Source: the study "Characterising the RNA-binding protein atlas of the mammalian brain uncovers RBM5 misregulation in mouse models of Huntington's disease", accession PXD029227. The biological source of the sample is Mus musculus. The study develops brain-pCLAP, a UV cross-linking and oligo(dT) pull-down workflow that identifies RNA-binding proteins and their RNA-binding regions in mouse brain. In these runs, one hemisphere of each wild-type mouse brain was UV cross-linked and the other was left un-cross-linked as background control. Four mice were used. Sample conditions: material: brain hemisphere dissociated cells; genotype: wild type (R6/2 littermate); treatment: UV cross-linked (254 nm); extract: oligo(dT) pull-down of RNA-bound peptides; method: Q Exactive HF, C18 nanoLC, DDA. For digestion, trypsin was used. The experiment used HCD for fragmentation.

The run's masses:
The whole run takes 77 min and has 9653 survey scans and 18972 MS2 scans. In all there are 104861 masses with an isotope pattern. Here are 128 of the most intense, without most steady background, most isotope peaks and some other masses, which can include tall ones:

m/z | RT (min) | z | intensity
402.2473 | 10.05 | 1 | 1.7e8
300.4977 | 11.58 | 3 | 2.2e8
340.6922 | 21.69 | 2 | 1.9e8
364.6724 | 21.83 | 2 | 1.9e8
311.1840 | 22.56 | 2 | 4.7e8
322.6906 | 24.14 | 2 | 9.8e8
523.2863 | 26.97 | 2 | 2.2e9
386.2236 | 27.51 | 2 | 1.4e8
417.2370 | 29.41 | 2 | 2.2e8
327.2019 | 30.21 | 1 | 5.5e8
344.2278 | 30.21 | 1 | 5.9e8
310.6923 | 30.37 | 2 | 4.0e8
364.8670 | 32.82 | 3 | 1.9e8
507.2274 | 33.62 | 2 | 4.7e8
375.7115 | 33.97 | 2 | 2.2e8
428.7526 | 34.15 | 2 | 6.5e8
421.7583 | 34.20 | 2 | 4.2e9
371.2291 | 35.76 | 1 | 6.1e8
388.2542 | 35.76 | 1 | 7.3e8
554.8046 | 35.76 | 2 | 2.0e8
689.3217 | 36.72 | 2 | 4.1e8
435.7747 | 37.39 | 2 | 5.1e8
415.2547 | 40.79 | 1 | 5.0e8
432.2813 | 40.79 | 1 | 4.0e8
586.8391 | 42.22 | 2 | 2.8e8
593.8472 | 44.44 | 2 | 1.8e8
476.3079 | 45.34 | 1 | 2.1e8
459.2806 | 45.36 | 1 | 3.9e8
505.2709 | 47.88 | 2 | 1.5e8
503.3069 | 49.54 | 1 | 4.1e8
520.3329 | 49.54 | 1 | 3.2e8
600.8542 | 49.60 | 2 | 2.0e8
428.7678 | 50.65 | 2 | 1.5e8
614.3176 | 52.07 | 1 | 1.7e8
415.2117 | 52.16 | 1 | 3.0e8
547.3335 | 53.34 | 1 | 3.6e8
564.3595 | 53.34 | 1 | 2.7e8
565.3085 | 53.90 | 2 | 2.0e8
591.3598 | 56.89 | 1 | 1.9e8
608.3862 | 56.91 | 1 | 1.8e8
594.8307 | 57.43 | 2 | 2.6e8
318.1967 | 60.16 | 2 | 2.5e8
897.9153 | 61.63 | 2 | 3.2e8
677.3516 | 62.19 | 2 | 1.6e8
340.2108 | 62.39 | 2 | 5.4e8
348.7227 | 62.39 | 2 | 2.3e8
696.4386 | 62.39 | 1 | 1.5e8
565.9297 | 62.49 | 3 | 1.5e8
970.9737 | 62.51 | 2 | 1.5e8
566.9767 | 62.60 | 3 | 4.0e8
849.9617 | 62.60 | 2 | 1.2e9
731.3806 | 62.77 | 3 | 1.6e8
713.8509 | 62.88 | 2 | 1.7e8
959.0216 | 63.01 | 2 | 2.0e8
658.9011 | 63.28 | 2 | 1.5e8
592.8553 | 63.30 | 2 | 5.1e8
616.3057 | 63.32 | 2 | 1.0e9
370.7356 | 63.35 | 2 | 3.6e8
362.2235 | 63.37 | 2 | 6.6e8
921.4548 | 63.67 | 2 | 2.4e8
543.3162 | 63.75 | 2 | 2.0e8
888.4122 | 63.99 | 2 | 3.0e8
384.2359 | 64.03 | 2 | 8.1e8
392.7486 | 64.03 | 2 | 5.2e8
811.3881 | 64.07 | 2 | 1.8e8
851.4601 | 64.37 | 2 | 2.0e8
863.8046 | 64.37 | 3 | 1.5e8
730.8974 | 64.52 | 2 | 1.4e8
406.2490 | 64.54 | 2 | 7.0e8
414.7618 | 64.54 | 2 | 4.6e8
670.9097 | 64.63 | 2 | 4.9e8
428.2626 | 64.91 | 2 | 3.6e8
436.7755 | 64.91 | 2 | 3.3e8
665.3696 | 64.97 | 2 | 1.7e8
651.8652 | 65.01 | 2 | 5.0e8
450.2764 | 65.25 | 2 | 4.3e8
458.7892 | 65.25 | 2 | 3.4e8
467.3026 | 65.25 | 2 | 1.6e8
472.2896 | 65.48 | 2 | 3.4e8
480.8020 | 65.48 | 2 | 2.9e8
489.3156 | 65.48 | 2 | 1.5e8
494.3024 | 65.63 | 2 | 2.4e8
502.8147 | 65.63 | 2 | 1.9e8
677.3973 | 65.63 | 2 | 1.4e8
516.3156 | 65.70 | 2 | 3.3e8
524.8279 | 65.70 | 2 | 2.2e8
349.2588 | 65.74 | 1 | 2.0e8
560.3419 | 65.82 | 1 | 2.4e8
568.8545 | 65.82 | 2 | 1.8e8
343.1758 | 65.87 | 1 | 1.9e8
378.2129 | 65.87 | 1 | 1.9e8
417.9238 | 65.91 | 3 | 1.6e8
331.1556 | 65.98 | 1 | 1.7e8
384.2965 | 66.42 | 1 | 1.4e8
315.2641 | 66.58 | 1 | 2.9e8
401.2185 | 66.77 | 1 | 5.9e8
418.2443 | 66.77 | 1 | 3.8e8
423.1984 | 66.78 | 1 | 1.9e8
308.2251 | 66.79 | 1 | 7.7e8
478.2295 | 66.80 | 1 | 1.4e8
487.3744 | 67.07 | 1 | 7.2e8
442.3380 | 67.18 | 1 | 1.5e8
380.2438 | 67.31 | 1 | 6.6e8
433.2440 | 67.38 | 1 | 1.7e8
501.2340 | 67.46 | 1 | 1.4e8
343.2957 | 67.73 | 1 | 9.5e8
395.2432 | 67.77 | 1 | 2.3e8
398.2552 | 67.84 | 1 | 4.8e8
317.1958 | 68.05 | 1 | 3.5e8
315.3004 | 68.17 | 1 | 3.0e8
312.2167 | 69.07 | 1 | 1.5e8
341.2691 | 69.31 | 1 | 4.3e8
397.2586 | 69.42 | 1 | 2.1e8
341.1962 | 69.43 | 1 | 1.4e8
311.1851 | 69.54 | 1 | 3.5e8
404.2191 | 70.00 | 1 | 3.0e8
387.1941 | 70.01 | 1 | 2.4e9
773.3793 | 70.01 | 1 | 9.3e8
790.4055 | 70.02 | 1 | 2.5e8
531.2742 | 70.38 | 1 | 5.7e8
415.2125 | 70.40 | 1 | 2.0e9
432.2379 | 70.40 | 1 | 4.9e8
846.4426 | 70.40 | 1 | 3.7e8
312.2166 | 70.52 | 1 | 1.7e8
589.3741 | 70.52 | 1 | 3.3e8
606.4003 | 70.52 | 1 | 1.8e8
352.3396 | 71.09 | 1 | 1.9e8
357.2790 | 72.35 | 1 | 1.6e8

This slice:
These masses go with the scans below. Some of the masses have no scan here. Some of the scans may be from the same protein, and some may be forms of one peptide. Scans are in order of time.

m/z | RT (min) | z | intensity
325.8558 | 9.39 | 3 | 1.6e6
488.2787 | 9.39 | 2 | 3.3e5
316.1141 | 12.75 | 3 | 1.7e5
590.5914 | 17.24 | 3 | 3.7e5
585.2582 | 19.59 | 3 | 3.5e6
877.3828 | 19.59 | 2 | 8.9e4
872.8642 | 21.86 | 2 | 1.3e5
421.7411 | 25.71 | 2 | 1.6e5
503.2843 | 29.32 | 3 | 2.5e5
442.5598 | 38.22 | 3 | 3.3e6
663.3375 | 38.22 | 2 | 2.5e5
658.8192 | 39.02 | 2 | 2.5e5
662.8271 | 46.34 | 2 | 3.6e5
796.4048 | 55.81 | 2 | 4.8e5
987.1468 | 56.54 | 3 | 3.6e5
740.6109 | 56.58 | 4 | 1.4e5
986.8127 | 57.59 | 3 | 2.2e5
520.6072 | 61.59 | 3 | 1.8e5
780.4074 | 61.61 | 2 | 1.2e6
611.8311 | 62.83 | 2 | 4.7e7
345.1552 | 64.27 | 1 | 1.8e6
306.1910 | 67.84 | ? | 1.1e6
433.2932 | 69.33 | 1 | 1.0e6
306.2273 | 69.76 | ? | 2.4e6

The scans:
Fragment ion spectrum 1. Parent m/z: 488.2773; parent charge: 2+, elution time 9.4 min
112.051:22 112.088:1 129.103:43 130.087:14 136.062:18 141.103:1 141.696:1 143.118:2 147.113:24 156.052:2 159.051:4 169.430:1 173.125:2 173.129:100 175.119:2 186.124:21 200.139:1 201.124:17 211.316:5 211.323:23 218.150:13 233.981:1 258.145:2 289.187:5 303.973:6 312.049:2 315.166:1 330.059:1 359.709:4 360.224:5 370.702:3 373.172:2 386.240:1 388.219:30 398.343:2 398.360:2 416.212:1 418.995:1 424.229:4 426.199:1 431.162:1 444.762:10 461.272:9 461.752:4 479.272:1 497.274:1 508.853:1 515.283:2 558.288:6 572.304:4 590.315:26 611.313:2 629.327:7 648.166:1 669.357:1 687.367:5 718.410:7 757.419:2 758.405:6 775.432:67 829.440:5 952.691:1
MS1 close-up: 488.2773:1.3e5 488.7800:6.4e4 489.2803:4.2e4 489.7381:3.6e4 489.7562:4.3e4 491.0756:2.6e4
Hits: {"SLGKETAAAK": "99%"}
Matched peaks:
y(1)-H2O 129.10
y(1)-NH3 130.09
y(1) 147.11
a(2) 173.13
int. GK 186.12
y(2)-H2O 200.14
b(2) 201.12
y(2) 218.15
b(3) 258.15
y(3) 289.19
int. GKE 315.17
y(7)++ 359.71
y(4) 360.22
b(8)-H2O++ 370.70
int. ETAA 373.17
b(4) 386.24
y(8)++ 388.22
int. GKET 416.21
y(9)++ 444.76
y(5) 461.27
precursor-H2O++ 479.27
b(5)-H2O 497.27
b(5) 515.28
y(6)-H2O 572.30
y(6) 590.32
b(7)-H2O 669.36
b(7) 687.37
y(7) 718.41
y(8)-H2O 757.42
b(8) 758.41
y(8) 775.43
b(9) 829.44

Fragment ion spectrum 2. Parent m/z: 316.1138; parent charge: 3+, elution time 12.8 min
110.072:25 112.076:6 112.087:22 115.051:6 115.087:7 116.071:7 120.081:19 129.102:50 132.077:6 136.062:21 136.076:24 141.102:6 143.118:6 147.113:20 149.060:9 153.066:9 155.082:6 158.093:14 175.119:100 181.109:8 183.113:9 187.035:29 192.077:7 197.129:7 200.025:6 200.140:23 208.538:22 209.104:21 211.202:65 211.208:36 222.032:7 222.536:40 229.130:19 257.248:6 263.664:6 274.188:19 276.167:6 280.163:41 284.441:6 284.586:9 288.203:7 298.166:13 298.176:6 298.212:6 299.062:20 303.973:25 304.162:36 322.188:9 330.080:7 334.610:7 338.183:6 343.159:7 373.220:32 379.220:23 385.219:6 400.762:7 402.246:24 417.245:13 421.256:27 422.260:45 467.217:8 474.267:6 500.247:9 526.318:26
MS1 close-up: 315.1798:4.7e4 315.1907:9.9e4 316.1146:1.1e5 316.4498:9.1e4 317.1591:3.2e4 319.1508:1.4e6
Hits: no confident match

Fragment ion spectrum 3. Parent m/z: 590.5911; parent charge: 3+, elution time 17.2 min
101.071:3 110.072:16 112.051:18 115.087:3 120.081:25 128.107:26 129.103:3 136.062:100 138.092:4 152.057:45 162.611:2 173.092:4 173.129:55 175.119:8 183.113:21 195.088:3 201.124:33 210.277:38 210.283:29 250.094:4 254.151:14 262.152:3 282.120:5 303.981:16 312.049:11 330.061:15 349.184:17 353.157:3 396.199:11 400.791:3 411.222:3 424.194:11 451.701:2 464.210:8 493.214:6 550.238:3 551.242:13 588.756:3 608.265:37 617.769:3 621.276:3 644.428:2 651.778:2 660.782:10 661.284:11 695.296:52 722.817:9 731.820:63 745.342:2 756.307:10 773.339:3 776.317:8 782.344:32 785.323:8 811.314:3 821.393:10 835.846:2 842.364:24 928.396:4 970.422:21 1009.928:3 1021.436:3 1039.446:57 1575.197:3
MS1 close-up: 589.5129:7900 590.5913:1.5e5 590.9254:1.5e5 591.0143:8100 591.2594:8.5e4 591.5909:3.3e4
Hits: {"VTAASGH(+15.99)C(+57.02)GAFSGSDSSR": "70%"}
Matched peaks:
imm. H 110.07
imm. F 120.08
a(2) 173.13
y(1) 175.12
b(2)-H2O 183.11
b(2) 201.12
b(3)-H2O 254.15
y(2) 262.15
y(3) 349.18
y(4) 464.21
y(5) 551.24
y(6) 608.27
y(7) 695.30
y(16)-H2O++ 776.32
y(16)++ 785.32
y(17)++ 835.85
y(8) 842.36
b(10) 928.40
y(10) 970.42

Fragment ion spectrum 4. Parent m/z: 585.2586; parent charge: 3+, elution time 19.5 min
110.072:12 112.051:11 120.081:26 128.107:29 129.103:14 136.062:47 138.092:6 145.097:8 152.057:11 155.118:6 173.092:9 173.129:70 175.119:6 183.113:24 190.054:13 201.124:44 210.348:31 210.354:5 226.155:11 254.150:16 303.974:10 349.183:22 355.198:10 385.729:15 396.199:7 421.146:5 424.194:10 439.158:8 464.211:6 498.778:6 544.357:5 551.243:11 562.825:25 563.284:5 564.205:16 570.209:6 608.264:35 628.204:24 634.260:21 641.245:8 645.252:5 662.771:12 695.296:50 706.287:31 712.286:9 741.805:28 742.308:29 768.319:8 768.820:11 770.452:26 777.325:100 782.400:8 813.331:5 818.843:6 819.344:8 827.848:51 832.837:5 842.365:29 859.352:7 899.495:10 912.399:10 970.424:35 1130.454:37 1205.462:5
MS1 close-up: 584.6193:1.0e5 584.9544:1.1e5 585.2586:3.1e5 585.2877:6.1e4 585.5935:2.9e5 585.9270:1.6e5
Hits: {"VTAASGHC(+57.02)GAFSGSDSSR": "99%"}
Matched peaks:
imm. H 110.07
imm. F 120.08
int. TA-CO 145.10
int. TA 173.09
a(2) 173.13
y(1) 175.12
b(2)-H2O 183.11
b(2) 201.12
b(3)-H2O 254.15
y(3) 349.18
y(4) 464.21
y(5) 551.24
y(6) 608.26
y(12)++ 634.26
y(13)++ 662.77
y(7) 695.30
y(14)++ 706.29
y(15)++ 741.81
y(15)++ M+1 742.31
y(16)-H2O++ 768.32
y(16)-H2O++ M+1 768.82
y(16)++ 777.33
y(17)-H2O++ 818.84
y(17)-H2O++ M+1 819.34
y(17)++ 827.85
y(8) 842.37
b(10) 912.40
y(10) 970.42
y(11) 1130.45

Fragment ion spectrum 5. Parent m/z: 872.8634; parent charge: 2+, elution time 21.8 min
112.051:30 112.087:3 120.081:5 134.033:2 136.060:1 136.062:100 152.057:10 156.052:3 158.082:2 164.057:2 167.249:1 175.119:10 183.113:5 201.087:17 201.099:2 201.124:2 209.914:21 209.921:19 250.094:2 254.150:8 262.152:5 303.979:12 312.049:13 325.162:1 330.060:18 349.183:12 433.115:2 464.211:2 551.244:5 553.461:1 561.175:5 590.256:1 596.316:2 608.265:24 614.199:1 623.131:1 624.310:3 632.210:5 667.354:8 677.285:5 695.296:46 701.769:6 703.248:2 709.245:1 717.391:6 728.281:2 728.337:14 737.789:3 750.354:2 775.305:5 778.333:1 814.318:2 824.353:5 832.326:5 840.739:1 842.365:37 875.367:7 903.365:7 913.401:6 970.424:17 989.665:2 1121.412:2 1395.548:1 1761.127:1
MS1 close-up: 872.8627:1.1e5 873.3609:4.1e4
Against scan 4, the neutral mass is about 9.04 Da lighter. Shared peaks include that scan's y(1), y(3), y(4), y(5), y(6), y(7), y(8) and y(10). Moved by the same mass, divided by the ion's charge: scan 4's b(10) to 903.37, y(11) to 1121.41, y(14)++ to 701.77.
Hits: {"VTAASGHC(+47.98)GAFSGSDSSR": "90%"}
Matched peaks:
imm. R-NH3 112.09
imm. F 120.08
y(1) 175.12
b(2)-H2O 183.11
b(2) 201.12
b(3)-H2O 254.15
y(2) 262.15
y(3) 349.18
int. SGHC(+47.98) 433.12
y(4) 464.21
y(5) 551.24
y(6)-H2O 590.26
a(7) 596.32
y(6) 608.27
b(7) 624.31
y(7)-H2O 677.29
y(7) 695.30
y(14)++ 701.77
y(15)-H2O++ 728.28
b(8) 775.31
b(9)-H2O 814.32
y(8)-H2O 824.35
b(9) 832.33
y(8) 842.37
a(10) 875.37
b(10) 903.37
y(9) 913.40
y(10) 970.42
y(11) 1121.41

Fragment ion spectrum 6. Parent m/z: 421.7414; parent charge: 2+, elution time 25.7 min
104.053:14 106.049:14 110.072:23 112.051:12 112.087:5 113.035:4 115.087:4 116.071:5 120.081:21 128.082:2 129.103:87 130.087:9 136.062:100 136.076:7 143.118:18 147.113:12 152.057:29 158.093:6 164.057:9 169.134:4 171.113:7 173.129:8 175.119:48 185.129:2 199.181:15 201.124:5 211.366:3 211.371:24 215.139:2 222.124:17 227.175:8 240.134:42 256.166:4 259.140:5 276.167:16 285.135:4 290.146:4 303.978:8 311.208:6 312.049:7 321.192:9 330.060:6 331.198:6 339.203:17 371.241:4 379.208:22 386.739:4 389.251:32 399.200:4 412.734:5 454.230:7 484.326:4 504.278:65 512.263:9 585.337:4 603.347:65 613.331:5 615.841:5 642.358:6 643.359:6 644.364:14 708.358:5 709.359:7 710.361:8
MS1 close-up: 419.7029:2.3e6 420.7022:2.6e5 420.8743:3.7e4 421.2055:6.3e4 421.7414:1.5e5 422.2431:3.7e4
Hits: {"(-17.03)-QKVDLTR": "99%"}
Matched peaks:
imm. R-NH3 112.09
y(1)-NH3 158.09
y(1) 175.12
b(2)-H2O 222.12
b(2) 240.13
y(2)-NH3 259.14
y(2) 276.17
a(3) 311.21
b(3)-H2O 321.19
b(3) 339.20
y(3)-H2O 371.24
y(3) 389.25
precursor-H2O++ 412.73
b(4) 454.23
y(4) 504.28
y(5)-H2O 585.34
y(5) 603.35

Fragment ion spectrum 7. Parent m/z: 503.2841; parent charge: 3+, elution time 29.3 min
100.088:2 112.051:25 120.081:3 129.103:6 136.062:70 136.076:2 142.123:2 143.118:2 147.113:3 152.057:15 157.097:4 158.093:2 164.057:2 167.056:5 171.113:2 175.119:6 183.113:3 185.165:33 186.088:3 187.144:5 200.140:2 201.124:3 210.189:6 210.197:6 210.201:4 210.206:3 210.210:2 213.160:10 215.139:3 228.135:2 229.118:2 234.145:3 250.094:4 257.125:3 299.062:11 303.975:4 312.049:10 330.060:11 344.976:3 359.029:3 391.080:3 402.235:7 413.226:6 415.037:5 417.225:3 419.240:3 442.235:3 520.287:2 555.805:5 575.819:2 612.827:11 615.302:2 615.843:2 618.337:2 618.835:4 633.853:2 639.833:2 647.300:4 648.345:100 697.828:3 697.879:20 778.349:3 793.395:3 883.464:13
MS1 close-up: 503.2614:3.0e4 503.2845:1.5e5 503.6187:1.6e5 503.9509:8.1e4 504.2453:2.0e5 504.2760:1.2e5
Hits: {"IVANARPPGELQSR": "99%"}
Matched peaks:
int. VA-CO 143.12
y(1)-NH3 158.09
int. VA 171.11
y(1) 175.12
a(2) 185.17
int. AN 186.09
b(2) 213.16
int. ANA 257.13
int. ANAR 413.23
y(8)++ 442.24
y(9)++ 520.29
y(10)++ 555.81
y(11)++ 612.83
y(12)-NH3++ 639.83
y(12)++ 648.35
y(13)++ 697.88
y(8) 883.46

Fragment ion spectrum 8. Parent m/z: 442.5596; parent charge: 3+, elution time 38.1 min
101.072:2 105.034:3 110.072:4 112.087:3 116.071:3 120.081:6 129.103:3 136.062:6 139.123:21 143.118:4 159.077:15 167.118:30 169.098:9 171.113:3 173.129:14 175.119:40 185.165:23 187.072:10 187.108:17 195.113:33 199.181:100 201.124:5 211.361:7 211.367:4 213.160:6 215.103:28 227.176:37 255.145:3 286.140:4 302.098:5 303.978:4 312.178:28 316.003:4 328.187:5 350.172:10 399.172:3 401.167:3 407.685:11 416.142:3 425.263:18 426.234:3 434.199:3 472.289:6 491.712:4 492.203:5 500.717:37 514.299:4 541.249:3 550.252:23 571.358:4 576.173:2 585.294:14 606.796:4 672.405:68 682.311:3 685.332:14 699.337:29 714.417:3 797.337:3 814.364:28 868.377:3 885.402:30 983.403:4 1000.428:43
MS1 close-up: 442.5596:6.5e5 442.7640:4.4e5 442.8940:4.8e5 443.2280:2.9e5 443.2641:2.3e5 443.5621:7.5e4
Hits: {"LLVDADNC(+57.02)LHR": "99%"}
Matched peaks:
imm. H 110.07
imm. R-NH3 112.09
int. DA-CO 159.08
y(1) 175.12
int. LV-CO 185.17
int. DA 187.07
int. VD-CO 187.11
a(2) 199.18
int. LV 213.16
int. VD 215.10
b(2) 227.18
int. VDA 286.14
int. DAD 302.10
y(2) 312.18
int. LVD 328.19
y(5)++ 350.17
y(6)-NH3++ 399.17
int. VDAD 401.17
y(6)++ 407.69
int. DADN 416.14
y(3) 425.26
y(7)-H2O++ 434.20
y(8)-H2O++ 491.71
y(8)-NH3++ 492.20
y(8)++ 500.72
y(9)-H2O++ 541.25
y(9)++ 550.25
y(4) 585.29
y(10)++ 606.80
y(5)-NH3 682.31
y(5) 699.34
y(6)-NH3 797.34
y(6) 814.36
y(7)-NH3 868.38
y(7) 885.40
y(8)-NH3 983.40
y(8) 1000.43

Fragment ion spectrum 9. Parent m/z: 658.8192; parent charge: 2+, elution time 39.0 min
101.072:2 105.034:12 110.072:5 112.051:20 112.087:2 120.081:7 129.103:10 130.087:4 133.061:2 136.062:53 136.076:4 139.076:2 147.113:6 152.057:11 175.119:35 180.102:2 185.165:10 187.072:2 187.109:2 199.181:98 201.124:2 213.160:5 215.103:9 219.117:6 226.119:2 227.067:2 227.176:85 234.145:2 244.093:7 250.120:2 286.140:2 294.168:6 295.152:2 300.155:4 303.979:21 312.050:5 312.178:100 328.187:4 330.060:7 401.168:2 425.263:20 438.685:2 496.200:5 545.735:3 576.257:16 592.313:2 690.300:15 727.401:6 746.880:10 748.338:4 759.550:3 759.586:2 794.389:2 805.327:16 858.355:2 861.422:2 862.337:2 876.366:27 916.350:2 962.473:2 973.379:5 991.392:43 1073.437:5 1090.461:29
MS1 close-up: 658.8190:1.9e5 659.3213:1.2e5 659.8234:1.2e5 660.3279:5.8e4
Compared with scan 8, the neutral mass is about 9.03 Da lighter. Shared peaks include scan 8's b(2), y(1), y(2) and y(3). Moved by the same mass: that scan's y(4) to 576.26, y(5) to 690.30, y(6) to 805.33, y(7) to 876.37, y(8) to 991.39.
Hits: {"LLVDADNC(+47.98)LHR": "90%"}
Matched peaks:
imm. H 110.07
imm. R-NH3 112.09
y(1) 175.12
int. LV-CO 185.17
int. DA 187.07
int. VD-CO 187.11
a(2) 199.18
int. LV 213.16
int. VD 215.10
b(2) 227.18
int. VDA 286.14
y(2)-H2O 294.17
y(2)-NH3 295.15
y(2) 312.18
int. LVD 328.19
int. VDAD 401.17
y(3) 425.26
y(7)++ 438.69
y(8)++ 496.20
y(9)++ 545.74
y(4) 576.26
y(5) 690.30
y(6) 805.33
y(7)-H2O 858.36
y(7) 876.37
y(8)-H2O 973.38
y(8) 991.39
y(9)-NH3 1073.44
y(9) 1090.46

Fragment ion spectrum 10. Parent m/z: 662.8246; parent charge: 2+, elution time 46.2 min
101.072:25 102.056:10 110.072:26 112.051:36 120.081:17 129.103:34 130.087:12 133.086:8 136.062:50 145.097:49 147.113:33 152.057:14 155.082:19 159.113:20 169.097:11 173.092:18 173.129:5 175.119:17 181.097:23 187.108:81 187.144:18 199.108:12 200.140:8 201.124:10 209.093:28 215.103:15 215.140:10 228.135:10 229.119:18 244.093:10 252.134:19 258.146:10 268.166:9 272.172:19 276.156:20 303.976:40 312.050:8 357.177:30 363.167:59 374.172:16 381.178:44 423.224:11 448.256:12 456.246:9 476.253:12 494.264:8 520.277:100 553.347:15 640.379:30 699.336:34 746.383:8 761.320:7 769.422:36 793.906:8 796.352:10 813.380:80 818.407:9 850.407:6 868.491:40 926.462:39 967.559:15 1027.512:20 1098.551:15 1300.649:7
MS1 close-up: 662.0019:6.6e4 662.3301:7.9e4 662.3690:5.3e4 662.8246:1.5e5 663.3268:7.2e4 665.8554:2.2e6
Hits: not identified

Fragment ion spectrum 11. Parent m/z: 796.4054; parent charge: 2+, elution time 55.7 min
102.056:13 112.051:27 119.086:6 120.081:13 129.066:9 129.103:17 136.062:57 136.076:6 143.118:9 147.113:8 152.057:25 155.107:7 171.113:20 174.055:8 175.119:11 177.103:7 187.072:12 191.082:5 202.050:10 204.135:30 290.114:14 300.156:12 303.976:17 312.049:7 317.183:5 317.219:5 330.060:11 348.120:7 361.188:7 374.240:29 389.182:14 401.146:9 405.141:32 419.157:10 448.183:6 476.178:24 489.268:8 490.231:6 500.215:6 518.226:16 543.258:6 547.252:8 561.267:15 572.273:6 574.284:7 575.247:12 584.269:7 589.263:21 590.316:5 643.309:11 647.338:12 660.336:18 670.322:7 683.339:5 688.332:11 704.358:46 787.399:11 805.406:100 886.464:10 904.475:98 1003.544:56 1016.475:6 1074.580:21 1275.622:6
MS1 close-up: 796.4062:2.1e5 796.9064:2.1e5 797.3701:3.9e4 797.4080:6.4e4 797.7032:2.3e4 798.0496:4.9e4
Hits: {"LGEW(+31.99)AVVTGGTDGIGK": "90%"}
Matched peaks:
imm. E 102.06
y(1)-H2O 129.10
a(2) 143.12
y(1) 147.11
b(2) 171.11
int. GE 187.07
y(2) 204.14
int. W(+31.99)A 290.11
b(3) 300.16
y(3) 317.22
int. EW(+31.99) 348.12
y(4) 374.24
int. W(+31.99)AV 389.18
int. EW(+31.99)A-H2O 401.15
int. GEW(+31.99) 405.14
int. EW(+31.99)A 419.16
int. GEW(+31.99)A 476.18
y(5) 489.27
a(4) 490.23
b(4)-H2O 500.22
b(4) 518.23
a(5) 561.27
b(5) 589.26
y(6) 590.32
y(7) 647.34
a(6) 660.34
b(6)-H2O 670.32
b(6) 688.33
y(8) 704.36
b(7) 787.40
y(9) 805.41
y(10)-H2O 886.46
y(10) 904.48
y(11) 1003.54
y(12) 1074.58
y(13)-NH3 1275.62

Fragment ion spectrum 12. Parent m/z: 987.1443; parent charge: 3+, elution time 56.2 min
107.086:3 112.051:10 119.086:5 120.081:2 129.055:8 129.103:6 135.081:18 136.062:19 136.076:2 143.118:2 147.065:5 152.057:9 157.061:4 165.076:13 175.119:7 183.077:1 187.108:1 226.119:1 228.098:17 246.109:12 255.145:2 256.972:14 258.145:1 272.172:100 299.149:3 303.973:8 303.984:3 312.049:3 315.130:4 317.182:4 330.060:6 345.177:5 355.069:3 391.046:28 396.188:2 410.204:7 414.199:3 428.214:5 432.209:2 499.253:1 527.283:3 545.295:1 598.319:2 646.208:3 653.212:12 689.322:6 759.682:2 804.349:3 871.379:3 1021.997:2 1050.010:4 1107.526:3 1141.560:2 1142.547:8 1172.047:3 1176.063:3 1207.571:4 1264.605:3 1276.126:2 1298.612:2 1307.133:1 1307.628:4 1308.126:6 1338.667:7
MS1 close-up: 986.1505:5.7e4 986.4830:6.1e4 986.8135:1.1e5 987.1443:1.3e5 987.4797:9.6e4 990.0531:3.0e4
Hits: {"SSAVSLAENGVM(+15.99)AEEKPVPQLN(+0.98)GSTGDPR with an M+2 precursor": "90%"}
Matched peaks:
b(2)-H2O 157.06
y(1) 175.12
int. VS 187.11
int. PQ 226.12
b(3)-H2O 228.10
b(3) 246.11
y(2)-NH3 255.15
int. EK 258.15
y(2) 272.17
int. AEN 315.13
a(4) 317.18
b(4) 345.18
b(5)-H2O 414.20
int. LAEN 428.21
b(5) 432.21
b(6)-H2O 527.28
b(6) 545.30
b(7)-H2O 598.32
y(7) 689.32
y(8) 804.35
y(20)++ 1050.01
y(11) 1142.55
y(25)-NH3++ 1298.61
y(25)++ 1307.13
y(25)++ M+1 1307.63
y(25)++ M+2 1308.13
y(13) 1338.67

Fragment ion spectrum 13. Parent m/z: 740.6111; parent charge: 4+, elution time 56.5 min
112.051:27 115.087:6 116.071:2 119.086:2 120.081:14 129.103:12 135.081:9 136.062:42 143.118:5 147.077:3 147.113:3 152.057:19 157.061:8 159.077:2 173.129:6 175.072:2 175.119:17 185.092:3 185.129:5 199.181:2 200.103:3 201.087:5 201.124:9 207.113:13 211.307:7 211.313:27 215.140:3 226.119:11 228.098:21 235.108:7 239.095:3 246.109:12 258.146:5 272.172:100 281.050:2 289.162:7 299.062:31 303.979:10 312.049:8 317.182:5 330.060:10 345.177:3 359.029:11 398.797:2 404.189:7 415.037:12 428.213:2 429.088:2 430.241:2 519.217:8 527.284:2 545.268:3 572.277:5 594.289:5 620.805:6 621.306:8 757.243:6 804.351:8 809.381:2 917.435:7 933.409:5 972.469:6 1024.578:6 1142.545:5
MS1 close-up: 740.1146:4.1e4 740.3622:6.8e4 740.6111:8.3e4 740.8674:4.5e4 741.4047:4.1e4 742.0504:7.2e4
Hits: {"SSAVSLAENGVM(+15.99)AEEKPVPQLN(+0.98)GSTGDPR with an M+2 precursor": "80%"}
Matched peaks:
a(2) 147.08
b(2)-H2O 157.06
b(2) 175.07
y(1) 175.12
b(3)-H2O 228.10
b(3) 246.11
int. SAV 258.15
y(2) 272.17
a(4) 317.18
b(4) 345.18
int. LAEN 428.21
b(6)-H2O 527.28
y(5) 545.27
y(12)++ 621.31
y(8) 804.35
y(9) 917.44
y(11) 1142.55

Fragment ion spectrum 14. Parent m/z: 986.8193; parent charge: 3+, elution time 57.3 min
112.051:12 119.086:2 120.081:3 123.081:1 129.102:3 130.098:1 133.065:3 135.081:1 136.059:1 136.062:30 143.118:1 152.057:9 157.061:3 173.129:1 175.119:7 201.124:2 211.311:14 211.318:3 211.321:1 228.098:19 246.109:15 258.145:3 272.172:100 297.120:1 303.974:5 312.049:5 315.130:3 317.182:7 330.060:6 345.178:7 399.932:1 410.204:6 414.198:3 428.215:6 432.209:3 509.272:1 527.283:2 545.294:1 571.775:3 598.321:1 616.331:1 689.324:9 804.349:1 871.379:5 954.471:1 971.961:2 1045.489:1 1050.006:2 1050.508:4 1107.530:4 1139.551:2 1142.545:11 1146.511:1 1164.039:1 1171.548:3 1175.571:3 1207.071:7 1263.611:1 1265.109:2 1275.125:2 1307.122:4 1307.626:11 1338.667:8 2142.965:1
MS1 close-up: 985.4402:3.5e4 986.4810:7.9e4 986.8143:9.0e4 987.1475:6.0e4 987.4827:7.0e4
Hits: {"SSAVSLAENGVM(+15.99)AEEKPVPQLN(+0.98)GSTGDPR with an M+1 precursor": "90%"}
Matched peaks:
b(2)-H2O 157.06
int. SL-CO 173.13
y(1) 175.12
int. SL 201.12
b(3)-H2O 228.10
b(3) 246.11
int. EK 258.15
y(2) 272.17
int. AEN-H2O 297.12
int. AEN 315.13
a(4) 317.18
b(4) 345.18
b(5)-H2O 414.20
int. LAEN 428.22
b(5) 432.21
b(6)-H2O 527.28
b(6) 545.29
y(11)++ 571.78
b(7)-H2O 598.32
b(7) 616.33
y(7) 689.32
y(8) 804.35
y(18)++ 971.96
y(10) 1045.49
y(20)++ 1050.01
y(20)++ M+1 1050.51
y(22)-CH4SO++ 1139.55
y(11) 1142.55
y(22)++ 1171.55
b(24)++ 1207.07
y(24)++ 1263.61
y(25)-CH4SO++ 1275.13
y(25)++ 1307.12
y(25)++ M+1 1307.63
y(13) 1338.67

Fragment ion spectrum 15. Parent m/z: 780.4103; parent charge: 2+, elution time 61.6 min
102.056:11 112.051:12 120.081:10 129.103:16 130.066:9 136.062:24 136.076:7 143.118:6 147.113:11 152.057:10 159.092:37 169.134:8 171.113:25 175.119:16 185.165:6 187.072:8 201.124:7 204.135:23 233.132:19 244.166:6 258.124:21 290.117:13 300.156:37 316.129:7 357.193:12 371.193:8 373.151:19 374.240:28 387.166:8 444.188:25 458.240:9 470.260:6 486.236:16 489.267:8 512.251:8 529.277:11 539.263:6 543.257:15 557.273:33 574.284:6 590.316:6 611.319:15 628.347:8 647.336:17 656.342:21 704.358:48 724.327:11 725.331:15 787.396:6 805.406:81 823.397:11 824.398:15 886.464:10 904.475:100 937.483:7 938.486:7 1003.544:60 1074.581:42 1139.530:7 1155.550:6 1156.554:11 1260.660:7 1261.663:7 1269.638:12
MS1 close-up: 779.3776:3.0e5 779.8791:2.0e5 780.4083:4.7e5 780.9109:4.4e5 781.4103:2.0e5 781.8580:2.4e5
Against scan 11, this peptide measures about 31.99 Da lighter. Shared peaks include that scan's y(5), y(6), y(7), y(8), y(9), y(10), y(11) and y(12). Moved by the same mass: scan 11's b(4) to 486.24, b(5) to 557.27, b(6) to 656.34.
Hits: {"LGEWAVVTGGTDGIGK": "99%"}
Matched peaks:
imm. E 102.06
y(1)-H2O 129.10
a(2) 143.12
y(1) 147.11
imm. W 159.09
b(2) 171.11
int. GE 187.07
int. VT 201.12
y(2) 204.14
int. WA 258.12
b(3) 300.16
int. EW 316.13
int. WAV 357.19
int. GEW 373.15
y(4) 374.24
int. EWA 387.17
int. GEWA 444.19
a(4) 458.24
b(4) 486.24
y(5) 489.27
y(12)-NH3++ 529.28
b(5)-H2O 539.26
b(5) 557.27
y(6) 590.32
a(6) 628.35
y(7) 647.34
b(6) 656.34
y(8) 704.36
y(9)-H2O 787.40
y(9) 805.41
y(10)-H2O 886.46
y(10) 904.48
y(11) 1003.54
y(12) 1074.58
y(13) 1260.66
y(13) M+1 1261.66

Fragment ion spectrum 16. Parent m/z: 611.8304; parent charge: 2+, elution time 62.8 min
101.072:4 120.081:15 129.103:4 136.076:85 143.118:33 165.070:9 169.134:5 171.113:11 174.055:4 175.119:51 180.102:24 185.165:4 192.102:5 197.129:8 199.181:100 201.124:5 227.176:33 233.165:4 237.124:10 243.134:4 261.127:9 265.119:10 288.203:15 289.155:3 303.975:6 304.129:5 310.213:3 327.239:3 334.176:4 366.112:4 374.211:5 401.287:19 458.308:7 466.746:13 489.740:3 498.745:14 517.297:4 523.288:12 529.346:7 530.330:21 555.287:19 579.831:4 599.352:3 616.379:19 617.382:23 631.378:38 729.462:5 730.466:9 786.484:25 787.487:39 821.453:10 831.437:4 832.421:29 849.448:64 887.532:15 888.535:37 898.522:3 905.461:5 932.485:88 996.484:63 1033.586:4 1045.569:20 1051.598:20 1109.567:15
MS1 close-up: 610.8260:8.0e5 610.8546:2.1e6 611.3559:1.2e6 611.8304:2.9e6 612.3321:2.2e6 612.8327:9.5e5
Hits: {"ILM(+15.99)W(+31.99)TELIR": "90%"}
Matched peaks:
y(1) 175.12
a(2) 199.18
b(2) 227.18
int. EL 243.13
int. LM(+15.99) 261.13
y(2) 288.20
b(3)-CH4SO 310.21
int. M(+15.99)W(+31.99) 366.11
b(3) 374.21
y(3) 401.29
y(7)-CH4SO++ 466.75
y(7)-H2O++ 489.74
y(7)++ 498.75
y(8)-CH4SO++ 523.29
y(4) 530.33
y(8)++ 555.29
precursor-CH4SO++ 579.83
y(5) 631.38
y(6)-H2O 831.44
y(6)-NH3 832.42
y(6) 849.45
y(7)-CH4SO 932.49
y(7) 996.48
y(8)-CH4SO 1045.57
y(8) 1109.57

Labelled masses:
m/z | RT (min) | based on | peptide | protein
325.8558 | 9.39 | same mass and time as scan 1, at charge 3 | SLGKETAAAK | RNASE1 of Bos taurus, a contaminant
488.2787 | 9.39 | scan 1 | SLGKETAAAK | RNASE1 of Bos taurus, a contaminant
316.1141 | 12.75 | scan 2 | unknown | -
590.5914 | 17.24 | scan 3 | VTAASGH(+15.99)C(+57.02)GAFSGSDSSR (uncertain) | FAM120A, if the peptide is right
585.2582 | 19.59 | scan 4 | VTAASGHC(+57.02)GAFSGSDSSR | FAM120A
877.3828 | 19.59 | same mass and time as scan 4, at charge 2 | VTAASGHC(+57.02)GAFSGSDSSR | FAM120A
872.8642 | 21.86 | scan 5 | VTAASGHC(+47.98)GAFSGSDSSR | FAM120A
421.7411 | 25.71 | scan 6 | (-17.03)-QKVDLTR | Kif2a (or a close relative)
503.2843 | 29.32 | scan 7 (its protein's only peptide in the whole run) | IVANARPPGELQSR | Gnal (rests on one peptide)
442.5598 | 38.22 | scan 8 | LLVDADNC(+57.02)LHR | FAM120A
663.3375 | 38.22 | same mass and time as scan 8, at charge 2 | LLVDADNC(+57.02)LHR | FAM120A
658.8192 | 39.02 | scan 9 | LLVDADNC(+47.98)LHR | FAM120A
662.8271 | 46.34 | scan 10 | unknown | -
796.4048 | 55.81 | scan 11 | LGEW(+31.99)AVVTGGTDGIGK | Hsd17b12
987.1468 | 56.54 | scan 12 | SSAVSLAENGVM(+15.99)AEEKPVPQLN(+0.98)GSTGDPR with an M+2 precursor | FAM120A
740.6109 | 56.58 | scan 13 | SSAVSLAENGVM(+15.99)AEEKPVPQLN(+0.98)GSTGDPR with an M+2 precursor (uncertain) | FAM120A, if the peptide is right
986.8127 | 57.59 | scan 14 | SSAVSLAENGVM(+15.99)AEEKPVPQLN(+0.98)GSTGDPR with an M+1 precursor | FAM120A
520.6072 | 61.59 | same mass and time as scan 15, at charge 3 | LGEWAVVTGGTDGIGK | Hsd17b12
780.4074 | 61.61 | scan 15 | LGEWAVVTGGTDGIGK | Hsd17b12
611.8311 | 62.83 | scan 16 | ILM(+15.99)W(+31.99)TELIR | Ndufs8
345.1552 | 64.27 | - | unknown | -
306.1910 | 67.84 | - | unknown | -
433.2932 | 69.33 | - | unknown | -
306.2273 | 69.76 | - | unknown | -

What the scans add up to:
- Scans 4, 5, 8, 9, 12 and 14: 3 peptides of Constitutive coactivator of PPAR-gamma-like protein 1 (FAM120A, Q6A0A9). These scans cover residues 46-56, 910-927 and 1038-1066 of its 1112 residues. Scans 3 and 13 may belong here too.